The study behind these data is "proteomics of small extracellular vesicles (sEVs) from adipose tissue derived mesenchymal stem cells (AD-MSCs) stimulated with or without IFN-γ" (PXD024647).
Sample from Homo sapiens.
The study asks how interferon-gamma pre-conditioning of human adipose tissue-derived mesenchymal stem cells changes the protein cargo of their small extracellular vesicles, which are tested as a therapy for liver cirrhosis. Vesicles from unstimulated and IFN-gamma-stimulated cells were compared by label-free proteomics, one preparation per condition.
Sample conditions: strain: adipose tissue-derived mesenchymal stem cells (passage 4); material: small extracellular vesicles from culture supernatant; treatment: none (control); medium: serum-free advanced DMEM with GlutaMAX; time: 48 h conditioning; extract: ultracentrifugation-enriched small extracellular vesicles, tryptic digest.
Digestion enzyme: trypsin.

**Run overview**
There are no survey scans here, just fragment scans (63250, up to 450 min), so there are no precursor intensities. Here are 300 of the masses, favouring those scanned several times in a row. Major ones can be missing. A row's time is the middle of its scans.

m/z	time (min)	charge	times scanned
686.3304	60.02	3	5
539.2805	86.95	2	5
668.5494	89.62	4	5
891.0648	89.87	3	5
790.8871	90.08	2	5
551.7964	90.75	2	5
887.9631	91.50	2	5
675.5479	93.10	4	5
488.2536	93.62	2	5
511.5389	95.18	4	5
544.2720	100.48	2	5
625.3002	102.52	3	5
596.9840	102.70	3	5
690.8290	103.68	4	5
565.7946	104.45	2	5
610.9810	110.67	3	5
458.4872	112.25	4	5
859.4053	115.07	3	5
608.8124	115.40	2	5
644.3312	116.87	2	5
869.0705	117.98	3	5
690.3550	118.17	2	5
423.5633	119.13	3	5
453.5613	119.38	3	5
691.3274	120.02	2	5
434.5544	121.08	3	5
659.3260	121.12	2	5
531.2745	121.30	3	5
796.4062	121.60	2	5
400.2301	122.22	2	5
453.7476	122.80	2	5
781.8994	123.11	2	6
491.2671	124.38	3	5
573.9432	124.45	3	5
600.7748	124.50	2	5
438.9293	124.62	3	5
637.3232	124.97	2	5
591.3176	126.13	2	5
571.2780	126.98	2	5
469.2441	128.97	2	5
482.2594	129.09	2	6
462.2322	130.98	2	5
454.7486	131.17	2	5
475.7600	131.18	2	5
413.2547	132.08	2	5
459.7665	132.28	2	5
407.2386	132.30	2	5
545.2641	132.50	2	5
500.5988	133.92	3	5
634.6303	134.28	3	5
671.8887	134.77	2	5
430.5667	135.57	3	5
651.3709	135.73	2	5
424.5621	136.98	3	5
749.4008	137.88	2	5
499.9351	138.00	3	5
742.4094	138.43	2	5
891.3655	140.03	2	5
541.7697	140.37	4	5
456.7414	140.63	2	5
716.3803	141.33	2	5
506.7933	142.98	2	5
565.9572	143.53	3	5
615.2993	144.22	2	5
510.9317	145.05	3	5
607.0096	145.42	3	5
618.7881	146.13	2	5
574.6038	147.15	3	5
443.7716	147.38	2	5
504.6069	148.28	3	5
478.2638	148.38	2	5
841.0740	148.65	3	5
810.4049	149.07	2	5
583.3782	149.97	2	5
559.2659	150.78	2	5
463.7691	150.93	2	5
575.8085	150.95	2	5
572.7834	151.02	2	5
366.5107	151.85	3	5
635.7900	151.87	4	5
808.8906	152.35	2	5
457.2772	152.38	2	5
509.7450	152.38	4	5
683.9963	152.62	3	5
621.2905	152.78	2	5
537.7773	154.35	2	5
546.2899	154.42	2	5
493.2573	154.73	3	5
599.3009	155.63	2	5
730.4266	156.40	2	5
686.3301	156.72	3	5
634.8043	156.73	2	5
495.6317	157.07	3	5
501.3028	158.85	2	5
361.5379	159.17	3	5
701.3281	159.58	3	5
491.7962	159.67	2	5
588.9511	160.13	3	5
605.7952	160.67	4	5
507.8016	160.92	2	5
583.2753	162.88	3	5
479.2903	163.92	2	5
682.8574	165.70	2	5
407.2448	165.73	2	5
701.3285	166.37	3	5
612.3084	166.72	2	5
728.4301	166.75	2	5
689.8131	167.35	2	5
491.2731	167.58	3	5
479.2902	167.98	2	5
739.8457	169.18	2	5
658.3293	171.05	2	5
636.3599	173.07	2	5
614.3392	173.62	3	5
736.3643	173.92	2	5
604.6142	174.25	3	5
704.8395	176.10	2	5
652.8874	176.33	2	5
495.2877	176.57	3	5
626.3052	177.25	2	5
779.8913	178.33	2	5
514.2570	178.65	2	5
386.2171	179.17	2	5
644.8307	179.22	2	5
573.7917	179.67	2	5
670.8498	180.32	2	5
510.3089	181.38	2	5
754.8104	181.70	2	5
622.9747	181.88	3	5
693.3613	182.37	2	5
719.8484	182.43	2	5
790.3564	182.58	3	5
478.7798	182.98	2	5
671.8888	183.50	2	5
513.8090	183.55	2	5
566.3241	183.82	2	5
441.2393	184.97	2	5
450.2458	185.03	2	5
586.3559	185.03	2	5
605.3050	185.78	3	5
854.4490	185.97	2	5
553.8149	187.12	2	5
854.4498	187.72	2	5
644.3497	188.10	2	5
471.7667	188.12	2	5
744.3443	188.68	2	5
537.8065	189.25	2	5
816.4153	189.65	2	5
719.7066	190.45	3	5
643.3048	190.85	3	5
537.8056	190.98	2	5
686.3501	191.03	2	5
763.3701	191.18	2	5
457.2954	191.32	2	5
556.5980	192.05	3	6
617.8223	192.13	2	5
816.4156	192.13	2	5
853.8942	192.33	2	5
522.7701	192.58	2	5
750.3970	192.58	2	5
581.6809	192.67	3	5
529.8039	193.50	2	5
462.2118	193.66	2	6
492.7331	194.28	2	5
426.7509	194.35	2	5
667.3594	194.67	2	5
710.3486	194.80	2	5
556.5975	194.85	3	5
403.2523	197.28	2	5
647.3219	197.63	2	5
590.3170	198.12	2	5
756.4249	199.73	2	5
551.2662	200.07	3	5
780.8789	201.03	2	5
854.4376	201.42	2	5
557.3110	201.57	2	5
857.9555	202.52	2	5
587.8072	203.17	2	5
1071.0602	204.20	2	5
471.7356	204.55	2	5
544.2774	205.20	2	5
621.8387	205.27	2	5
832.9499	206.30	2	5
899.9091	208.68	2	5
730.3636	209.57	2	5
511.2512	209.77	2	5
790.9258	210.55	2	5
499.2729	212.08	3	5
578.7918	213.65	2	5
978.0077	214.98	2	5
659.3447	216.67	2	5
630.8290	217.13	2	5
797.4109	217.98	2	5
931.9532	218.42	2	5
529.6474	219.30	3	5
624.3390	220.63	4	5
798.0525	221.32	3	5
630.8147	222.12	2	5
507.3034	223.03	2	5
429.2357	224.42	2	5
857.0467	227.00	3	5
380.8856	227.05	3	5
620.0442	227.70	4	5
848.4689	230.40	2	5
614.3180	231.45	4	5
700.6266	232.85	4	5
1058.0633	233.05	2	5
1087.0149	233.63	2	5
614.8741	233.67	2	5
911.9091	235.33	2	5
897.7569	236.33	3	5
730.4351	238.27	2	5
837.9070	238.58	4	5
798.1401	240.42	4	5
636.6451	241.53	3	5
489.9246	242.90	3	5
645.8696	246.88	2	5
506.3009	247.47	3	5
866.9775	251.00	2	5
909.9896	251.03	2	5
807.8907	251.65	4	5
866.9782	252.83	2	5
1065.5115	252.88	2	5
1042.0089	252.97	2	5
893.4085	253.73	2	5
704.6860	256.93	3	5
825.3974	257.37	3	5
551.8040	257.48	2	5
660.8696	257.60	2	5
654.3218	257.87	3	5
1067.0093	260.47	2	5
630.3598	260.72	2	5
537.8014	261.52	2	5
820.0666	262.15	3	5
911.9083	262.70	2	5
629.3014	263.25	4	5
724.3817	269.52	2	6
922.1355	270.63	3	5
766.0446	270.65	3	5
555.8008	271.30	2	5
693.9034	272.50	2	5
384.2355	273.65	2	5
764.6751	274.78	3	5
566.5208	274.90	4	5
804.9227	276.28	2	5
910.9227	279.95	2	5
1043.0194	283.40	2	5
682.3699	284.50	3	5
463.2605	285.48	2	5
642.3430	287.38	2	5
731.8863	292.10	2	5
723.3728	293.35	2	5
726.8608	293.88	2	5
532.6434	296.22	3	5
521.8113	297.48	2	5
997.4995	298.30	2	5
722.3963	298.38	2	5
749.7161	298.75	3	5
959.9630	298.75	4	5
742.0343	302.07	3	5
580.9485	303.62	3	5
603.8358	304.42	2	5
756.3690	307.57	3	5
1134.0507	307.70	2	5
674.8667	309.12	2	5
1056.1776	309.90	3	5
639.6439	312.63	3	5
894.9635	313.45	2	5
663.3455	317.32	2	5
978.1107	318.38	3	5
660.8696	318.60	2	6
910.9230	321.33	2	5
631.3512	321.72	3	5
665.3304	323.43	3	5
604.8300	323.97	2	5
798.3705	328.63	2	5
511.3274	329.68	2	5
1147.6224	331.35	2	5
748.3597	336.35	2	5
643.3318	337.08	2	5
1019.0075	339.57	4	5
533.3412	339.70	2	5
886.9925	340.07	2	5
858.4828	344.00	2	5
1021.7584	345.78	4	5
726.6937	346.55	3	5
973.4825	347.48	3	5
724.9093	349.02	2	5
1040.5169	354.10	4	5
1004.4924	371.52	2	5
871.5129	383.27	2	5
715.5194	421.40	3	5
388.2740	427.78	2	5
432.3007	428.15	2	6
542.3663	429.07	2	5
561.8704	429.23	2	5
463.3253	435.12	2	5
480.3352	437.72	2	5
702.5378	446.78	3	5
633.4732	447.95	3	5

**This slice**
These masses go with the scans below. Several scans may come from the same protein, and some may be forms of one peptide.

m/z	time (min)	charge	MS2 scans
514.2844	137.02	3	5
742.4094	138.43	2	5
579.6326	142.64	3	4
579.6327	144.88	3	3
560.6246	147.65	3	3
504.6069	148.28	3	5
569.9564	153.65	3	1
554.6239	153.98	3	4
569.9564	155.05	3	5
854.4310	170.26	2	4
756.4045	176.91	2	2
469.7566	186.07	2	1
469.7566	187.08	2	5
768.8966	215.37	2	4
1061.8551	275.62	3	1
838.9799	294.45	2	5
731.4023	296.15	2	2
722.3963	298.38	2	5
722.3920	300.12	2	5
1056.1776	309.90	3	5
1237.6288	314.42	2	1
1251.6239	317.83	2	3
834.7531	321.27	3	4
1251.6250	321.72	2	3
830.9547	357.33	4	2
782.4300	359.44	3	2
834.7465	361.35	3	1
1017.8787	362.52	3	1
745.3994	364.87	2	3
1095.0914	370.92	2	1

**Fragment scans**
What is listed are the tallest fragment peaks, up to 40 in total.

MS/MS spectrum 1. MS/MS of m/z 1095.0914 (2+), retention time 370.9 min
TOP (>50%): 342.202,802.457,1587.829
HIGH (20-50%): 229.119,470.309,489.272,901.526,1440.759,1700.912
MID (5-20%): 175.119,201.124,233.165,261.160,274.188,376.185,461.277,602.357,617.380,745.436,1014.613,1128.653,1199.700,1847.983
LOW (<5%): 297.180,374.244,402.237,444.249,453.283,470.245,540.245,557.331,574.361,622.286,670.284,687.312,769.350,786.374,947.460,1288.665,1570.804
Identified fragments: 175.119 y1 +R, 274.188 y2 +V, 470.309 y4 +PV, 617.380 y5 +F, 745.436 y6 +Q, 802.457 y7 +G, 901.526 y8 +V, 1014.613 y9 +L, 1128.653 y10 +N, 1199.700 y11 +A, 1440.759 y14 +D[-18.0106]GS, 1587.829 y15 +F, 1700.912 y16 +L, 1847.983 y17 +F, 229.119 b2 +DI, 342.202 b3 +L, 489.272 b4 +F, 602.357 b5 +L, 1288.665 b12, 453.283 y4-17, 1570.804 y15-17, 201.124 a2, 461.277 a4, 574.361 a5, 233.165 int(LF-28), 261.160 int(LF), 374.244 int(ILF)
Best match: DILFLFD[-18.0106]GSANLVGQFPVVR (0.70) / DILFLFDGS[-18.0106]ANLVGQFPVVR (0.15)
Source protein: Collagen alpha-3(VI) chain (COL6A3, P12111)

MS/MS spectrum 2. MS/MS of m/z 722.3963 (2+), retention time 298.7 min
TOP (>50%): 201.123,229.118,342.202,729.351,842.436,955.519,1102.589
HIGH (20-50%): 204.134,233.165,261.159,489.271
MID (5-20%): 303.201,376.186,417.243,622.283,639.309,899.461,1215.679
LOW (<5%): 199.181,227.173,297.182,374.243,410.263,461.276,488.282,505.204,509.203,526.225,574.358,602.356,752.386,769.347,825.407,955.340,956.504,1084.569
Identified fragments: 204.134 y2 +GK, 303.201 y3 +V, 417.243 y4 +N, 488.282 y5 +A, 729.351 y8 +D[-18.0106]GS, 842.436 y9 +L, 955.519 y10 +L, 1102.589 y11 +F, 1215.679 y12 +I, 229.118 b2 +DI, 342.202 b3 +I, 489.271 b4 +F, 602.356 b5 +L, 956.504 b9, 825.407 y9-17, 1084.569 y11-18, 201.123 a2, 461.276 a4, 574.358 a5, 199.181 int(II-28), 227.173 int(II), 233.165 int(IF-28), 261.159 int(IF), 374.243 int(IIF)
Best match: DIIFLLD[-18.0106]GSANVGK (0.65) / DIIFLLDGS[-18.0106]ANVGK (0.20)
Source protein: Collagen alpha-3(VI) chain (COL6A3, P12111)

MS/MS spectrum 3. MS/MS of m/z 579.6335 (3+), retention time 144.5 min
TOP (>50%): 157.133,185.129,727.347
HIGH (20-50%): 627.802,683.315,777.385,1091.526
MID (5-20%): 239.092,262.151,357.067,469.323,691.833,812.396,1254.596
Identified fragments: 262.151 y2 +SR, 1091.526 y9, 1254.596 y10 +Y, 627.802 y10^2, 691.833 y11^2 +Q, 727.347 y12^2 +A, 812.396 y14^2 +AV, 185.129 b2 +IA, 683.315 y11-17^2, 157.133 a2
Best match: IAVAQYSDDVKVE[+57.0215]SR (0.25) / IAVAQYSDD[+57.0215]VKVESR (0.20) / IAVAQYSD[+57.0215]DVKVESR (0.20) / IAVAQYSDDVK[+57.0215]VESR (0.05)
Source protein: Collagen alpha-3(VI) chain (COL6A3, P12111), if the peptide is right

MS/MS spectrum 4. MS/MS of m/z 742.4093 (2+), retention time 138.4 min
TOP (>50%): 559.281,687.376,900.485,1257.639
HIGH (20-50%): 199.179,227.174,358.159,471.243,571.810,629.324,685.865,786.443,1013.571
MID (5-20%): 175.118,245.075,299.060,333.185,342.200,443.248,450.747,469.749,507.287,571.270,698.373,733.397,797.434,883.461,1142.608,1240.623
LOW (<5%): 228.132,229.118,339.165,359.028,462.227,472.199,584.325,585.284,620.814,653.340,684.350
Identified fragments: 175.118 y1 +R, 333.185 y3 +GT, 462.227 y4 +E, 559.281 y5 +P, 687.376 y6 +K, 786.443 y7 +V, 900.485 y8 +N, 450.747 y8^2, 1013.571 y9 +L, 507.287 y9^2, 1142.608 y10 +E, 571.810 y10^2, 1257.639 y11 +D, 629.324 y11^2, 685.865 y12^2 +I, 227.174 b2 +II, 342.200 b3 +D, 471.243 b4 +E, 584.325 b5 +L, 698.373 b6 +N, 797.434 b7 +V, 883.461 y8-17, 1240.623 y11-17, 620.814 y11-17^2, 199.179 a2, 443.248 a4, 733.397 precursor-18^2, 228.132 int(LN), 229.118 int(ID), 245.075 int(DE), 358.159 int(IDE), 472.199 int(DELN)
Best match: IIDELNVKPEGTR (0.99)
Source protein: Collagen alpha-3(VI) chain (COL6A3, P12111)

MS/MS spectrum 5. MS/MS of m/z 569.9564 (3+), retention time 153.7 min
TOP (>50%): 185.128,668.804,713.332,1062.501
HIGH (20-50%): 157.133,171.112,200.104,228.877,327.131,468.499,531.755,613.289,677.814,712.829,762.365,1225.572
Identified fragments: 1062.501 y9, 531.755 y9^2, 1225.572 y10 +Y, 613.289 y10^2, 712.829 y12^2 +AQ, 762.365 y13^2 +V, 185.128 b2 +IA, 668.804 y11-17^2, 157.133 a2, 171.112 int(AV), 200.104 int(AQ)
Best match: IAVAQYS[+27.9949]DDVKVESR (0.20) / IAVAQYSDDVKVES[+27.9949]R (0.20)
Source protein: Collagen alpha-3(VI) chain (COL6A3, P12111), if the peptide is right

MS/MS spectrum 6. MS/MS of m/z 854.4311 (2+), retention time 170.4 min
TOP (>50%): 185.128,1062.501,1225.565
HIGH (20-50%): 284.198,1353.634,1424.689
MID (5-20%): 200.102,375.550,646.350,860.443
Identified fragments: 860.443 y7, 1225.565 y10 +YSD, 1353.634 y11 +Q, 1424.689 y12 +A, 185.128 b2 +IA, 284.198 b3 +V, 646.350 b6 +AQY, 1062.501 b10, 200.102 int(AQ)
Best match: IAVAQYSDDVKVES[+27.9949]R (0.60) / IAVAQYSDDVK[+27.9949]VESR (0.30)
Source protein: Collagen alpha-3(VI) chain (COL6A3, P12111)

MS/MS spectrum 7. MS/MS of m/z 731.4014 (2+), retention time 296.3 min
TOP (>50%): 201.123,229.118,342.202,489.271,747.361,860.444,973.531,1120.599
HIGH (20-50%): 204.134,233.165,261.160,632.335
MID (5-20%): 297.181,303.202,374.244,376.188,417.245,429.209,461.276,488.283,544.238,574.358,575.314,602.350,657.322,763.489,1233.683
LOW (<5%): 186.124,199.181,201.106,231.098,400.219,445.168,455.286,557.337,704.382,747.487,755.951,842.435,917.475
Identified fragments: 204.134 y2 +GK, 303.202 y3 +V, 417.245 y4 +N, 488.283 y5 +A, 575.314 y6 +S, 632.335 y7 +G, 747.361 y8 +D, 860.444 y9 +L, 973.531 y10 +L, 1120.599 y11 +F, 1233.683 y12 +I, 229.118 b2 +DI, 342.202 b3 +I, 489.271 b4 +F, 602.350 b5 +L, 186.124 y2-18, 400.219 y4-17, 842.435 y9-18, 201.123 a2, 461.276 a4, 574.358 a5, 233.165 int(IF-28), 261.160 int(IF), 374.244 int(IIF)
Best match: DIIFLLDGSANVGK (0.99)
Source protein: Collagen alpha-3(VI) chain (COL6A3, P12111)

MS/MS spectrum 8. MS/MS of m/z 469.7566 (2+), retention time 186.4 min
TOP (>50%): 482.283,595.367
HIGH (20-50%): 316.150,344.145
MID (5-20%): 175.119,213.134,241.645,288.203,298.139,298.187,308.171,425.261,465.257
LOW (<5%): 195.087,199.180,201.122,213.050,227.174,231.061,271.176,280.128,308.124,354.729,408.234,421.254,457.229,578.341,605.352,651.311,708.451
Identified fragments: 175.119 y1 +R, 288.203 y2 +L, 425.261 y3 +H, 482.283 y4 +G, 241.645 y4^2, 595.367 y5 +L, 298.187 y5^2, 708.451 y6 +I, 354.729 y6^2, 231.061 b2 +[+27.9949]-SD, 344.145 b3 +I, 457.229 b4 +L, 651.311 b6 +GH, 271.176 y2-17, 408.234 y3-17, 465.257 y4-17, 578.341 y5-17, 213.050 b2-18, 316.150 a3, 195.087 int(GH), 199.180 int(IL-28), 227.174 int(IL), 308.171 int(LGH), 421.254 int(ILGH)
Best match: [+27.9949]-SDILGHLR (0.90)
Source protein: Collagen alpha-3(VI) chain (COL6A3, P12111)

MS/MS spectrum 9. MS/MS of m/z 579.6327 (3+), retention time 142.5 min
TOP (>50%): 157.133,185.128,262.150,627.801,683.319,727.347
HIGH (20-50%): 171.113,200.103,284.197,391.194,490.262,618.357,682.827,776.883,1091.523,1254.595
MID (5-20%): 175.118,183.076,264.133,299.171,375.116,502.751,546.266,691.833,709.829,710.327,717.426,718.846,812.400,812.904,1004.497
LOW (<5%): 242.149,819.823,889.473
Identified fragments: 175.118 y1 +R, 262.150 y2 +S, 391.194 y3 +E, 490.262 y4 +V, 618.357 y5 +K, 717.426 y6 +V, 889.473 y7 +D[+57.0215], 1004.497 y8 +D, 502.751 y8^2, 1091.523 y9 +S, 546.266 y9^2, 1254.595 y10 +Y, 627.801 y10^2, 691.833 y11^2 +Q, 727.347 y12^2 +A, 776.883 y13^2 +V, 812.400 y14^2 +A, 185.128 b2 +IA, 284.197 b3 +V, 682.827 y11-18^2, 683.319 y11-17^2, 718.846 y12-17^2, 157.133 a2, 171.113 int(AV), 200.103 int(AQ), 242.149 int(AVA), 299.171 int(VAQ), 375.116 int(SDD[+57.0215]), 812.904 y14^2 iso1
Best match: IAVAQYSDD[+57.0215]VKVESR (0.85)
Source protein: Collagen alpha-3(VI) chain (COL6A3, P12111)

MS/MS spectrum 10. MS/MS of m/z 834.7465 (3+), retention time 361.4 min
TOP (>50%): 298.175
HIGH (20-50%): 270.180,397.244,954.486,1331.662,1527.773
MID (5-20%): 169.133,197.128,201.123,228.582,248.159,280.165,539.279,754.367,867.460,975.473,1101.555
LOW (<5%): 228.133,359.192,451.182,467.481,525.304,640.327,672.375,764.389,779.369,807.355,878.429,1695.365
Identified fragments: 248.159 y2 +TK, 539.279 y4 +YQ, 640.327 y5 +T, 754.367 y6 +N, 867.460 y7 +L, 954.486 y8 +S, 1101.555 y9 +F, 1331.662 y11 +TE, 1527.773 y13 +PV, 764.389 y13^2, 298.175 b3 +[+27.9949]-VGL, 397.244 b4 +V, 525.304 b5 +Q, 672.375 b6 +F, 975.473 b9 +SDT, 359.192 y3-17, 280.165 b3-18, 270.180 a3, 169.133 int(PV-28), 197.128 int(PV), 201.123 int(VT), 228.133 int(VQ), 451.182 int(FSDT)
Best match: [+27.9949]-VGLVQFSDTPVTEFSLNTYQTK (0.90)
Source protein: Collagen alpha-3(VI) chain (COL6A3, P12111)

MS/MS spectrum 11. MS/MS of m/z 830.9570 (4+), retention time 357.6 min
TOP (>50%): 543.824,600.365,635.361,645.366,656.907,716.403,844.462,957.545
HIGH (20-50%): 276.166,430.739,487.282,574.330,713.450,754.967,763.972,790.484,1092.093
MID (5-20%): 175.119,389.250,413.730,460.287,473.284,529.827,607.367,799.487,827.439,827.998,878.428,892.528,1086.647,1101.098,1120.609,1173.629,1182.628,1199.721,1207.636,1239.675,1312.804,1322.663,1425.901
Identified fragments: 175.119 y1 +R, 276.166 y2 +T, 389.250 y3 +L, 460.287 y4 +A, 574.330 y5 +N, 645.366 y6 +A, 716.403 y7 +A, 844.462 y8 +Q, 957.545 y9 +L, 1120.609 y10 +Y, 1207.636 y11 +S, 1322.663 y12 +D, 635.361 b5, 430.739 b7^2 +PQ, 487.282 b8^2 +L, 1086.647 b9 +L, 543.824 b9^2, 1199.721 b10 +L, 600.365 b10^2, 1312.804 b11 +L, 656.907 b11^2, 1425.901 b12 +L, 713.450 b12^2, 763.972 b13^2 +T, 799.487 b14^2 +A, 827.998 b15^2 +G, 1101.098 b20^2, 1182.628 b21^2 +Y, 827.439 y8-17, 413.730 y8-18^2, 754.967 b13-18^2, 790.484 b14-18^2, 1092.093 b20-18^2, 1173.629 b21-18^2, 607.367 a5
Best match: IREHVPQLLLLLTAGQSEDSYLQAANALTR (0.99)
Source protein: Collagen alpha-3(VI) chain (COL6A3, P12111)

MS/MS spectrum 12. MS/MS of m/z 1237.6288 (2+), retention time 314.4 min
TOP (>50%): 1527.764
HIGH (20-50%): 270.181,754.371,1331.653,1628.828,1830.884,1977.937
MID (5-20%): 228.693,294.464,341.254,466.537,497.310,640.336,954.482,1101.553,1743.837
Against scan 10, the neutral mass is about 27.97 Da lighter. Recurring here: that scan's y5, y6, y8, y9, y11 and y13.
Identified fragments: 640.336 y5, 754.371 y6 +N, 954.482 y8 +SL, 1101.553 y9 +F, 1331.653 y11 +TE, 1527.764 y13 +PV, 1628.828 y14 +T, 1743.837 y15 +D, 1830.884 y16 +S, 1977.937 y17 +F, 270.181 b3 +VGL, 497.310 b5 +VQ
Best match: VGLVQFSDTPVTEFSLNTYQTK (0.99)
Source protein: Collagen alpha-3(VI) chain (COL6A3, P12111)

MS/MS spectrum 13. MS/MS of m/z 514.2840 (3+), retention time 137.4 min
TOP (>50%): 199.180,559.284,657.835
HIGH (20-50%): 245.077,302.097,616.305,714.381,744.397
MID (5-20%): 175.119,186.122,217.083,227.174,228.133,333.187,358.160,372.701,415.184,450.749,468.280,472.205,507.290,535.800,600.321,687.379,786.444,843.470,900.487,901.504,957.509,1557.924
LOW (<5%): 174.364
Compared with scan 4, the neutral mass is about 57.03 Da heavier. Shared peaks include that scan's y1, y3, y5, y6, y7, y8, y8^2 and y9^2. Moved by the same mass, divided by the ion's charge: scan 4's y10^2 to 600.321, y11^2 to 657.835, y12^2 to 714.381.
Identified fragments: 175.119 y1 +R, 333.187 y3 +GT, 559.284 y5 +PE, 687.379 y6 +K, 786.444 y7 +V, 900.487 y8 +N, 450.749 y8^2, 507.290 y9^2 +L, 600.321 y10^2 +E[+57.0215], 657.835 y11^2 +D, 714.381 y12^2 +I, 227.174 b2 +II, 199.180 a2, 228.133 int(LN), 302.097 int(DE[+57.0215]), 415.184 int(IDE[+57.0215])
Best match: IIDE[+57.0215]LNVKPEGTR (0.55) / IIDELNVKPE[+57.0215]GTR (0.15)
Source protein: Collagen alpha-3(VI) chain (COL6A3, P12111), if the peptide is right

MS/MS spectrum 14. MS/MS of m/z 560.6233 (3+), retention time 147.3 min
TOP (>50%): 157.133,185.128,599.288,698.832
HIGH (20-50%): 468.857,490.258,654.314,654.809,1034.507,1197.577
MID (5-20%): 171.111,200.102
Against scan 9, this peptide measures about 57.03 Da lighter. The peaks in common include scan 9's b2 and y4. Shifted by that mass, divided by the ion's charge: that scan's y9 to 1034.507, y10 to 1197.577, y10^2 to 599.288, y12^2 to 698.832.
Identified fragments: 490.258 y4, 1034.507 y9, 1197.577 y10 +Y, 599.288 y10^2, 698.832 y12^2 +AQ, 185.128 b2 +IA, 654.314 y11-18^2, 654.809 y11-17^2, 157.133 a2, 171.111 int(AV), 200.102 int(AQ)
Best match: IAVAQYSDDVKVESR (0.90)
Source protein: Collagen alpha-3(VI) chain (COL6A3, P12111)

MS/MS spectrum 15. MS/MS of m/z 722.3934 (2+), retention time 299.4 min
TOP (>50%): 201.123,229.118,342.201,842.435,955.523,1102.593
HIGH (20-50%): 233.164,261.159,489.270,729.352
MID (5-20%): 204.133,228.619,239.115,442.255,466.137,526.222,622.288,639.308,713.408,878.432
Identified fragments: 204.133 y2 +GK, 729.352 y8, 842.435 y9 +L, 955.523 y10 +L, 1102.593 y11 +F, 229.118 b2 +DI, 342.201 b3 +I, 489.270 b4 +F, 201.123 a2, 233.164 int(IF-28), 261.159 int(IF)
Best match: DIIFLLD[-18.0106]GSANVGK (0.25) / DIIFLLDGS[-18.0106]ANVGK (0.10)
Source protein: Collagen alpha-3(VI) chain (COL6A3, P12111), if the peptide is right

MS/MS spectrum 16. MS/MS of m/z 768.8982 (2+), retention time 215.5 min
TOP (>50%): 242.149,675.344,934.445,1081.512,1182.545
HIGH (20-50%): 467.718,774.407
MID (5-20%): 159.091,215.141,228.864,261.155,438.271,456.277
Identified fragments: 261.155 y2 +NK, 675.344 y7, 774.407 y8 +V, 934.445 y9 +C[+57.0215], 467.718 y9^2, 1081.512 y10 +F, 1182.545 y11 +T, 242.149 b3 +AGI, 456.277 b5 +LT, 438.271 b5-18
Best match: AGILTFC[+57.0215]VGASQANK (0.99)
Source protein: Collagen alpha-3(VI) chain (COL6A3, P12111)

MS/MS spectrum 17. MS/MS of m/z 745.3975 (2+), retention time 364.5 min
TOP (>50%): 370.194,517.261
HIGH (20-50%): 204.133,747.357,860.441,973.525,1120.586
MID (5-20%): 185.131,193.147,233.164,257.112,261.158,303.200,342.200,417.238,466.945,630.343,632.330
Relative to scan 7, this peptide measures about 27.99 Da heavier. Recurring here: scan 7's y2, y3, y4, y7, y8, y9, y10 and y11. Shifted by that mass: that scan's b2 to 257.112, b3 to 370.194, b4 to 517.261, b5 to 630.343.
Identified fragments: 204.133 y2 +GK, 303.200 y3 +V, 417.238 y4 +N, 632.330 y7 +GSA, 747.357 y8 +D, 860.441 y9 +L, 973.525 y10 +L, 1120.586 y11 +F, 257.112 b2 +[+27.9949]-DI, 370.194 b3 +I, 517.261 b4 +F, 630.343 b5 +L, 342.200 a3, 233.164 int(IF-28), 261.158 int(IF)
Best match: [+27.9949]-DIIFLLDGSANVGK (0.90)
Source protein: Collagen alpha-3(VI) chain (COL6A3, P12111)

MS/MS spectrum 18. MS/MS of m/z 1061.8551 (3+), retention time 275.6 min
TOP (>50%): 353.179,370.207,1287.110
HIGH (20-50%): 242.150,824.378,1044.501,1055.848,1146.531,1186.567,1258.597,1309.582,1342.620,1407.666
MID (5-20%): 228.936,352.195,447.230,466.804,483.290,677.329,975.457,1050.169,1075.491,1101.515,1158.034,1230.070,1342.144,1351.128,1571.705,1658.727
Identified fragments: 447.230 y5, 677.329 y7 +TE, 824.378 y8 +F, 1075.491 y10 +NH, 1146.531 y11 +A, 1309.582 y12 +Y, 1571.705 y14 +YV, 1658.727 y15 +S, 1044.501 y20^2, 1101.515 y21^2 +N, 1158.034 y22^2 +L, 1186.567 y23^2 +G, 1230.070 y24^2 +S, 1258.597 y25^2 +G, 1287.110 y26^2 +G, 1351.128 y27^2 +Q, 1407.666 y28^2 +L, 242.150 b2 +QL, 370.207 b3 +Q, 483.290 b4 +L, 1342.144 y27-18^2, 1342.620 y27-17^2, 352.195 b3-18, 353.179 b3-17, 1055.848 precursor-18^3
Best match: QLQLQGGSGLNTGSALSYVYANHFTEAGGSR (0.99)
Source protein: Collagen alpha-3(VI) chain (COL6A3, P12111)

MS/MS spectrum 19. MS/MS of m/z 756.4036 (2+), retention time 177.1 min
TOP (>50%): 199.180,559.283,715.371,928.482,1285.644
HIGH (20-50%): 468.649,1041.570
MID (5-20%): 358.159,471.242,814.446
Against scan 4, this peptide measures about 27.99 Da heavier. Recurring here: scan 4's b4 and y5. Moved by the same mass: scan 4's y6 to 715.371, y7 to 814.446, y8 to 928.482, y9 to 1041.570, y11 to 1285.644.
Identified fragments: 559.283 y5, 715.371 y6 +K[+27.9949], 814.446 y7 +V, 928.482 y8 +N, 1041.570 y9 +L, 1285.644 y11 +DE, 471.242 b4, 199.180 a2, 358.159 int(IDE)
Best match: IIDELNVK[+27.9949]PEGTR (0.90)
Source protein: Collagen alpha-3(VI) chain (COL6A3, P12111)

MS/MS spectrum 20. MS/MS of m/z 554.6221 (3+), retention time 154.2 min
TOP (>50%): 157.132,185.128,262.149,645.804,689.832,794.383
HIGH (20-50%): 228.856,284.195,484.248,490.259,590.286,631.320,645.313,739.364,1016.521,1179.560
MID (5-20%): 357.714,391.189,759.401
Identified fragments: 262.149 y2 +SR, 391.189 y3 +E, 490.259 y4 +V, 1179.560 y10, 590.286 y10^2, 689.832 y12^2 +AQ, 739.364 y13^2 +V, 185.128 b2 +IA, 284.195 b3 +V, 645.313 y11-18^2, 645.804 y11-17^2, 157.132 a2
Best match: IAVAQYSD[-18.0106]DVKVESR (0.40) / IAVAQYSDD[-18.0106]VKVESR (0.40) / IAVAQYS[-18.0106]DDVKVESR (0.10)
Source protein: Collagen alpha-3(VI) chain (COL6A3, P12111)

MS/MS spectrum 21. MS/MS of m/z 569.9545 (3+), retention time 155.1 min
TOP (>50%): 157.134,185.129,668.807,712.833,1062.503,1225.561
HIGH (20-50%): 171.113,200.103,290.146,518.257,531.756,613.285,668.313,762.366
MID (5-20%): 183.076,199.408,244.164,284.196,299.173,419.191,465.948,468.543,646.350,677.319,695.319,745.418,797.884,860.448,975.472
Against scan 14, this peptide measures about 27.99 Da heavier. Shared peaks include that scan's b2. Shifted by that mass, divided by the ion's charge: that scan's y4 to 518.257, y10 to 1225.561, y10^2 to 613.285, y12^2 to 712.833.
Identified fragments: 290.146 y2 +S[+27.9949]R, 419.191 y3 +E, 518.257 y4 +V, 745.418 y6 +VK, 860.448 y7 +D, 975.472 y8 +D, 531.756 y9^2 +S, 1225.561 y10 +Y, 613.285 y10^2, 677.319 y11^2 +Q, 712.833 y12^2 +A, 762.366 y13^2 +V, 797.884 y14^2 +A, 185.129 b2 +IA, 284.196 b3 +V, 646.350 b6 +AQY, 1062.503 b10, 668.313 y11-18^2, 668.807 y11-17^2, 157.134 a2, 171.113 int(AV), 200.103 int(AQ), 299.173 int(VAQ)
Best match: IAVAQYSDDVKVES[+27.9949]R (0.90)
Source protein: Collagen alpha-3(VI) chain (COL6A3, P12111)

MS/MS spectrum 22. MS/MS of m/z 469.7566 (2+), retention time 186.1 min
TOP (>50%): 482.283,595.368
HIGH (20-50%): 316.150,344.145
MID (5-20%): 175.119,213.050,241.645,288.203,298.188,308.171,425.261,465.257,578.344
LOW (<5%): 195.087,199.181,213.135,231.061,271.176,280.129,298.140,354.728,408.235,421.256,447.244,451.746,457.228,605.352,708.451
Same precursor as scan 8 and at about the same time. Recurring here: that scan's y2, y3, y4, y4^2, y5, y5^2, y6 and y6^2.
Identified fragments: 175.119 y1 +R, 288.203 y2 +L, 425.261 y3 +H, 482.283 y4 +G, 241.645 y4^2, 595.368 y5 +L, 298.188 y5^2, 708.451 y6 +I, 354.728 y6^2, 231.061 b2 +[+27.9949]-SD, 344.145 b3 +I, 457.228 b4 +L, 271.176 y2-17, 408.235 y3-17, 465.257 y4-17, 578.344 y5-17, 213.050 b2-18, 316.150 a3, 195.087 int(GH), 308.171 int(LGH), 421.256 int(ILGH)
Best match: [+27.9949]-SDILGHLR (0.90)
Source protein: Collagen alpha-3(VI) chain (COL6A3, P12111)

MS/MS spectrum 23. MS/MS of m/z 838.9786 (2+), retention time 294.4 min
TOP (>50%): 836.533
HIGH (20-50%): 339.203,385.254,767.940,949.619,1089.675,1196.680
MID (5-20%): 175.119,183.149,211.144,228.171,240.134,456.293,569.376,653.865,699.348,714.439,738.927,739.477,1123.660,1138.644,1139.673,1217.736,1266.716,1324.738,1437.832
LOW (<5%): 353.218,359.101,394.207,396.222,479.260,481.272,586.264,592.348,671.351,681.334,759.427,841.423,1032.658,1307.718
Identified fragments: no ion series assigned
Best match: unidentified

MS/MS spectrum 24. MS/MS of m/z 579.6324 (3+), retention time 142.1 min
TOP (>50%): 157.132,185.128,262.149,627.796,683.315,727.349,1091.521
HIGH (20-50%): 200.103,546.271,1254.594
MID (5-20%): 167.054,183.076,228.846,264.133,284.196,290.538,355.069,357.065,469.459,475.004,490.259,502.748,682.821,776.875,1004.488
Identified fragments: 262.149 y2 +SR, 490.259 y4 +VE, 1004.488 y8, 502.748 y8^2, 1091.521 y9 +S, 546.271 y9^2, 1254.594 y10 +Y, 627.796 y10^2, 727.349 y12^2 +AQ, 776.875 y13^2 +V, 185.128 b2 +IA, 284.196 b3 +V, 682.821 y11-18^2, 683.315 y11-17^2, 157.132 a2, 200.103 int(AQ)
Best match: IAVAQYSDD[+57.0215]VKVESR (0.35) / IAVAQYSD[+57.0215]DVKVESR (0.30) / IAVAQYSDDVK[+57.0215]VESR (0.10)
Source protein: Collagen alpha-3(VI) chain (COL6A3, P12111), if the peptide is right

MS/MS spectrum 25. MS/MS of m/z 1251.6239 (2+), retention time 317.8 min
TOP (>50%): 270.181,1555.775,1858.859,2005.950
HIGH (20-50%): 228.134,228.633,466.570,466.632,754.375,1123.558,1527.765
Identified fragments: 754.375 y6, 1555.775 y13, 1858.859 y16 +SDT, 2005.950 y17 +F, 270.181 b3 +VGL, 228.134 int(VQ)
Best match: VGLVQFSDTPVTEFS[+27.9949]LNTYQTK (0.20) / VGLVQFSDTPVT[+27.9949]EFSLNTYQTK (0.10) / VGLVQFS[+27.9949]DTPVTEFSLNTYQTK (0.05)
Source protein: Collagen alpha-3(VI) chain (COL6A3, P12111), if the peptide is right

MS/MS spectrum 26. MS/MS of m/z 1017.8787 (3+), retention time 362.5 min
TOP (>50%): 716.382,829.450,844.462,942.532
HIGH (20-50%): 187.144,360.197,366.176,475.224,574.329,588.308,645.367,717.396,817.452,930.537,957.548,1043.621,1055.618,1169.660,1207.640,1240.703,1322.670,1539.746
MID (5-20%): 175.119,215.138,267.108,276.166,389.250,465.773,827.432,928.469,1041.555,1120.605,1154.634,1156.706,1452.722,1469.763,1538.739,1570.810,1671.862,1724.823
Against scan 11, the neutral mass is about 269.18 Da lighter. Shared peaks include scan 11's y3, y5, y6, y8, y9, y10, y11 and y12. Moved by the same mass, divided by the ion's charge: that scan's b5 to 366.176 (b3 here), b9 to 817.452 (b7 here), b10 to 930.537 (b8 here), b10^2 to 465.773 (b8^2 here), b11 to 1043.621 (b9 here).
Identified fragments: 175.119 y1 +R, 276.166 y2 +T, 389.250 y3 +L, 574.329 y5 +NA, 645.367 y6 +A, 844.462 y8 +QA, 957.548 y9 +L, 1120.605 y10 +Y, 1207.640 y11 +S, 1322.670 y12 +D, 1538.739 y14 +SE, 267.108 b2 +EH, 366.176 b3 +V, 817.452 b7, 930.537 b8 +L, 465.773 b8^2, 1043.621 b9 +L, 1156.706 b10 +L, 827.432 y8-17, 187.144 int(LT-28), 215.138 int(LT), 1539.746 y14 iso1
Best match: EHVPQLLLLLTAGQSEDSYLQAANALTR (0.99)
Source protein: Collagen alpha-3(VI) chain (COL6A3, P12111)

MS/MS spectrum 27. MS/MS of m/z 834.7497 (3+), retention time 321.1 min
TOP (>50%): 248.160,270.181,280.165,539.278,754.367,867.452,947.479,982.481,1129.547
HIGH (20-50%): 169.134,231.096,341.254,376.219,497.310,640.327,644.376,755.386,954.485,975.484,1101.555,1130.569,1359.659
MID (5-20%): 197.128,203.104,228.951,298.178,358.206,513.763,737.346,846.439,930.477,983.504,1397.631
The same precursor as scan 10, but 40 min earlier. A modification may sit on another residue here, which would move the fragments between the two sites. Shared peaks include scan 10's y2, y4, y5, y6 and y7.
Identified fragments: 248.160 y2 +TK, 376.219 y3 +Q, 539.278 y4 +Y, 640.327 y5 +T, 754.367 y6 +N, 867.452 y7 +L, 982.481 y8 +S[+27.9949], 1129.547 y9 +F, 1359.659 y11 +TE, 270.181 b3 +VGL, 497.310 b5 +VQ, 644.376 b6 +F, 846.439 b8 +SD, 947.479 b9 +T, 358.206 y3-18, 737.346 y6-17, 169.134 int(PV-28), 197.128 int(PV), 203.104 int(TE-28), 231.096 int(TE), 280.165 int(TPV-18), 298.178 int(TPV)
Best match: VGLVQFSDTPVTEFS[+27.9949]LNTYQTK (0.80) / VGLVQFSDTPVT[+27.9949]EFSLNTYQTK (0.05)
Source protein: Collagen alpha-3(VI) chain (COL6A3, P12111)

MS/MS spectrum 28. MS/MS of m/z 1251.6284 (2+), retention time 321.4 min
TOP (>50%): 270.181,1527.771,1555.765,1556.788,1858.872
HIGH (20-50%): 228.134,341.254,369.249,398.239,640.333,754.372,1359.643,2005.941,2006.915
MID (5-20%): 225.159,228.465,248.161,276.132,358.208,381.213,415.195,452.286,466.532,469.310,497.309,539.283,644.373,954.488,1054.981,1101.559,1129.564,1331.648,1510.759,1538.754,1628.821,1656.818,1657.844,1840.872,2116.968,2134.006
Identified fragments: 248.161 y2 +TK, 539.283 y4 +YQ, 640.333 y5 +T, 754.372 y6 +N, 954.488 y8 +SL, 1101.559 y9 +F, 1331.648 y11 +TE, 1527.771 y13 +PV, 1628.821 y14 +T, 1858.872 y16 +S[+27.9949]D, 2005.941 y17 +F, 2134.006 y18 +Q, 270.181 b3 +VGL, 369.249 b4 +V, 497.309 b5 +Q, 644.373 b6 +F, 358.208 y3-18, 1510.759 y13-17, 1840.872 y16-18, 2116.968 y18-17, 341.254 a4, 469.310 a5, 228.134 int(VQ), 276.132 int(QF), 398.239 int(GLVQ)
Best match: VGLVQFS[+27.9949]DTPVTEFSLNTYQTK (0.30) / VGLVQFSDT[+27.9949]PVTEFSLNTYQTK (0.25) / VGLVQFSDTPVT[+27.9949]EFSLNTYQTK (0.25)
Source protein: Collagen alpha-3(VI) chain (COL6A3, P12111)

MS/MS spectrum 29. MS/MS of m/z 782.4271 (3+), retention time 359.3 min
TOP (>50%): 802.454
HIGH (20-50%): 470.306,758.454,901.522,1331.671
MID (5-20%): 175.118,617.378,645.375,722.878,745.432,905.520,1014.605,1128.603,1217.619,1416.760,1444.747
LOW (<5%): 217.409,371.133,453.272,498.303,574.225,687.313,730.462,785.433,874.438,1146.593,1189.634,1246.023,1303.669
Identified fragments: 175.118 y1 +R, 470.306 y4 +PVV, 617.378 y5 +F, 745.432 y6 +Q, 802.454 y7 +G, 901.522 y8 +V, 1014.605 y9 +L, 498.303 b4, 645.375 b5 +F, 758.454 b6 +L, 905.520 b7 +F, 1146.593 b10 +D[-18.0106]GS, 1217.619 b11 +A, 1331.671 b12 +N, 1444.747 b13 +L, 722.878 b13^2, 785.433 y7-17, 730.462 a6, 1189.634 a11, 1303.669 a12, 1416.760 a13
Best match: RDILFLFD[-18.0106]GSANLVGQFPVVR (0.70) / RDILFLFDGS[-18.0106]ANLVGQFPVVR (0.15)
Source protein: Collagen alpha-3(VI) chain (COL6A3, P12111)

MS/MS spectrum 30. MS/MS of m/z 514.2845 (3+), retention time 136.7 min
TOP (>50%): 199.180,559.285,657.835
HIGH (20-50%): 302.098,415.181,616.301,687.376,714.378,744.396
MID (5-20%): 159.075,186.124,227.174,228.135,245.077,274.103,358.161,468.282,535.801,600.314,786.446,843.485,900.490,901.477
Identified fragments: 559.285 y5, 687.376 y6 +K, 786.446 y7 +V, 900.490 y8 +N, 657.835 y11^2 +DE[+57.0215]L, 714.378 y12^2 +I, 227.174 b2 +II, 199.180 a2, 159.075 int(GT), 228.135 int(LN), 274.103 int(DE[+57.0215]-28), 302.098 int(DE[+57.0215]), 415.181 int(IDE[+57.0215])
Best match: IIDE[+57.0215]LNVKPEGTR (0.45) / IID[+57.0215]ELNVKPEGTR (0.20)
Source protein: Collagen alpha-3(VI) chain (COL6A3, P12111), if the peptide is right

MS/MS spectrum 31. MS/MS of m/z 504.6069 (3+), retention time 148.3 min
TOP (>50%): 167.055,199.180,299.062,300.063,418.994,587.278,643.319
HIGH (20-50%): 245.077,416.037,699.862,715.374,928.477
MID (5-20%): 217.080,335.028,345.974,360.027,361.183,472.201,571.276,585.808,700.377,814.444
The same neutral mass as scan 19, in a different charge state, but 29 min earlier. A modification may sit on another residue here, which would move the fragments between the two sites. Recurring here: scan 19's y6, y7 and y8.
Identified fragments: 361.183 y3 +GT[+27.9949]R, 587.278 y5 +PE, 715.374 y6 +K, 814.444 y7 +V, 928.477 y8 +N, 585.808 y10^2 +EL, 643.319 y11^2 +D, 699.862 y12^2 +I, 199.180 a2, 217.080 int(DE-28), 245.077 int(DE), 472.201 int(DELN)
Best match: IIDELNVKPEGT[+27.9949]R (0.85)
Source protein: Collagen alpha-3(VI) chain (COL6A3, P12111)

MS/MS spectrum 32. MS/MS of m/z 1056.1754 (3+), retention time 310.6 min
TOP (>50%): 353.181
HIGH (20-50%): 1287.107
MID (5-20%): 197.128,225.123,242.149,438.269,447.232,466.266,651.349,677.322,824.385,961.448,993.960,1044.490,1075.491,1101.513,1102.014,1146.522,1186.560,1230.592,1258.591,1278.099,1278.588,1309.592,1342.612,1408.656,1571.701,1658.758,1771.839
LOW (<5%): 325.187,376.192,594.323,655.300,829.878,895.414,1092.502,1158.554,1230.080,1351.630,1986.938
Against scan 18, the neutral mass is about 17.04 Da lighter. Recurring here: scan 18's y12, y15, y20^2, y21^2, y23^2, y24^2, y25^2 and y26^2.
Identified fragments: 376.192 y4, 447.232 y5 +A, 677.322 y7 +TE, 824.385 y8 +F, 961.448 y9 +H, 1075.491 y10 +N, 1146.522 y11 +A, 1309.592 y12 +Y, 655.300 y12^2, 1408.656 y13 +V, 1658.758 y15 +SY, 829.878 y15^2, 1771.839 y16 +L, 1986.938 y19 +GSA, 993.960 y19^2, 1044.490 y20^2 +T, 1101.513 y21^2 +N, 1186.560 y23^2 +GL, 1230.080 y24^2 +S, 1258.591 y25^2 +G, 1287.107 y26^2 +G, 225.123 b2 +[-17.0265]-QL, 353.181 b3 +Q, 466.266 b4 +L, 594.323 b5 +Q, 651.349 b6 +G, 1092.502 y21-18^2, 1278.099 y26-18^2, 1278.588 y26-17^2, 1342.612 y27-17^2, 1351.630 b26-18^2, 197.128 a2, 325.187 a3, 438.269 a4, 242.149 int(LQ), 1102.014 y21^2 iso1, 1230.592 y24^2 iso1
Best match: [-17.0265]-QLQLQGGSGLNTGSALSYVYANHFTEAGGSR (0.99)
Source protein: Collagen alpha-3(VI) chain (COL6A3, P12111)

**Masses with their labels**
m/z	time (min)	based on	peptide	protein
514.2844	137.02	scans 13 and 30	IIDE[+57.0215]LNVKPEGTR (uncertain)	COL6A3, if the peptide is right
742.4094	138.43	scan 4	IIDELNVKPEGTR	COL6A3
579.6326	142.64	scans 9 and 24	IAVAQYSDD[+57.0215]VKVESR	COL6A3
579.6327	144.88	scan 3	IAVAQYSDDVKVE[+57.0215]SR (only a guess)	COL6A3, if the peptide is right
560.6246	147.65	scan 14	IAVAQYSDDVKVESR	COL6A3
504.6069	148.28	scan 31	IIDELNVKPEGT[+27.9949]R	COL6A3
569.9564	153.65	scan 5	IAVAQYS[+27.9949]DDVKVESR (only a guess)	COL6A3, if the peptide is right
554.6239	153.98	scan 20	IAVAQYSD[-18.0106]DVKVESR (site uncertain)	COL6A3
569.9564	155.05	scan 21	IAVAQYSDDVKVES[+27.9949]R	COL6A3
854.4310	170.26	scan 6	IAVAQYSDDVKVES[+27.9949]R (site uncertain)	COL6A3
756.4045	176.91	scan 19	IIDELNVK[+27.9949]PEGTR	COL6A3
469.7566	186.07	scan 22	[+27.9949]-SDILGHLR	COL6A3
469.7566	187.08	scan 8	[+27.9949]-SDILGHLR	COL6A3
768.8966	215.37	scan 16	AGILTFC[+57.0215]VGASQANK	COL6A3
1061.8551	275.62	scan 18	QLQLQGGSGLNTGSALSYVYANHFTEAGGSR	COL6A3
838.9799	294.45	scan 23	unknown	-
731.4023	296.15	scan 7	DIIFLLDGSANVGK	COL6A3
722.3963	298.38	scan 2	DIIFLLD[-18.0106]GSANVGK (site uncertain)	COL6A3
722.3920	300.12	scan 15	DIIFLLD[-18.0106]GSANVGK (only a guess)	COL6A3, if the peptide is right
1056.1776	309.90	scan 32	[-17.0265]-QLQLQGGSGLNTGSALSYVYANHFTEAGGSR	COL6A3
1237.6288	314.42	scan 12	VGLVQFSDTPVTEFSLNTYQTK	COL6A3
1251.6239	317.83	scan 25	VGLVQFSDTPVTEFS[+27.9949]LNTYQTK (only a guess)	COL6A3, if the peptide is right
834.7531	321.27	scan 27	VGLVQFSDTPVTEFS[+27.9949]LNTYQTK (site uncertain)	COL6A3
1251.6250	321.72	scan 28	VGLVQFS[+27.9949]DTPVTEFSLNTYQTK (site uncertain)	COL6A3
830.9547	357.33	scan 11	IREHVPQLLLLLTAGQSEDSYLQAANALTR	COL6A3
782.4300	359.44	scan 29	RDILFLFD[-18.0106]GSANLVGQFPVVR (site uncertain)	COL6A3
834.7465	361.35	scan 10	[+27.9949]-VGLVQFSDTPVTEFSLNTYQTK	COL6A3
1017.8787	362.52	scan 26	EHVPQLLLLLTAGQSEDSYLQAANALTR	COL6A3
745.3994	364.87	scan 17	[+27.9949]-DIIFLLDGSANVGK	COL6A3
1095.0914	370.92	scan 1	DILFLFD[-18.0106]GSANLVGQFPVVR (site uncertain)	COL6A3

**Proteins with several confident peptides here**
- Scans 1, 2, 4, 6, 7, 8, 9, 10, 11, 12, 14, 16, 17, 18, 19, 20, 21, 22, 26, 27, 28, 29, 31 and 32: 11 peptides of Collagen alpha-3(VI) chain (COL6A3, P12111). These scans cover residues 639-652, 678-783, 836-856 and 862-889 of its 3177 residues. Scans 3, 5, 13, 15, 24, 25 and 30 may belong here too.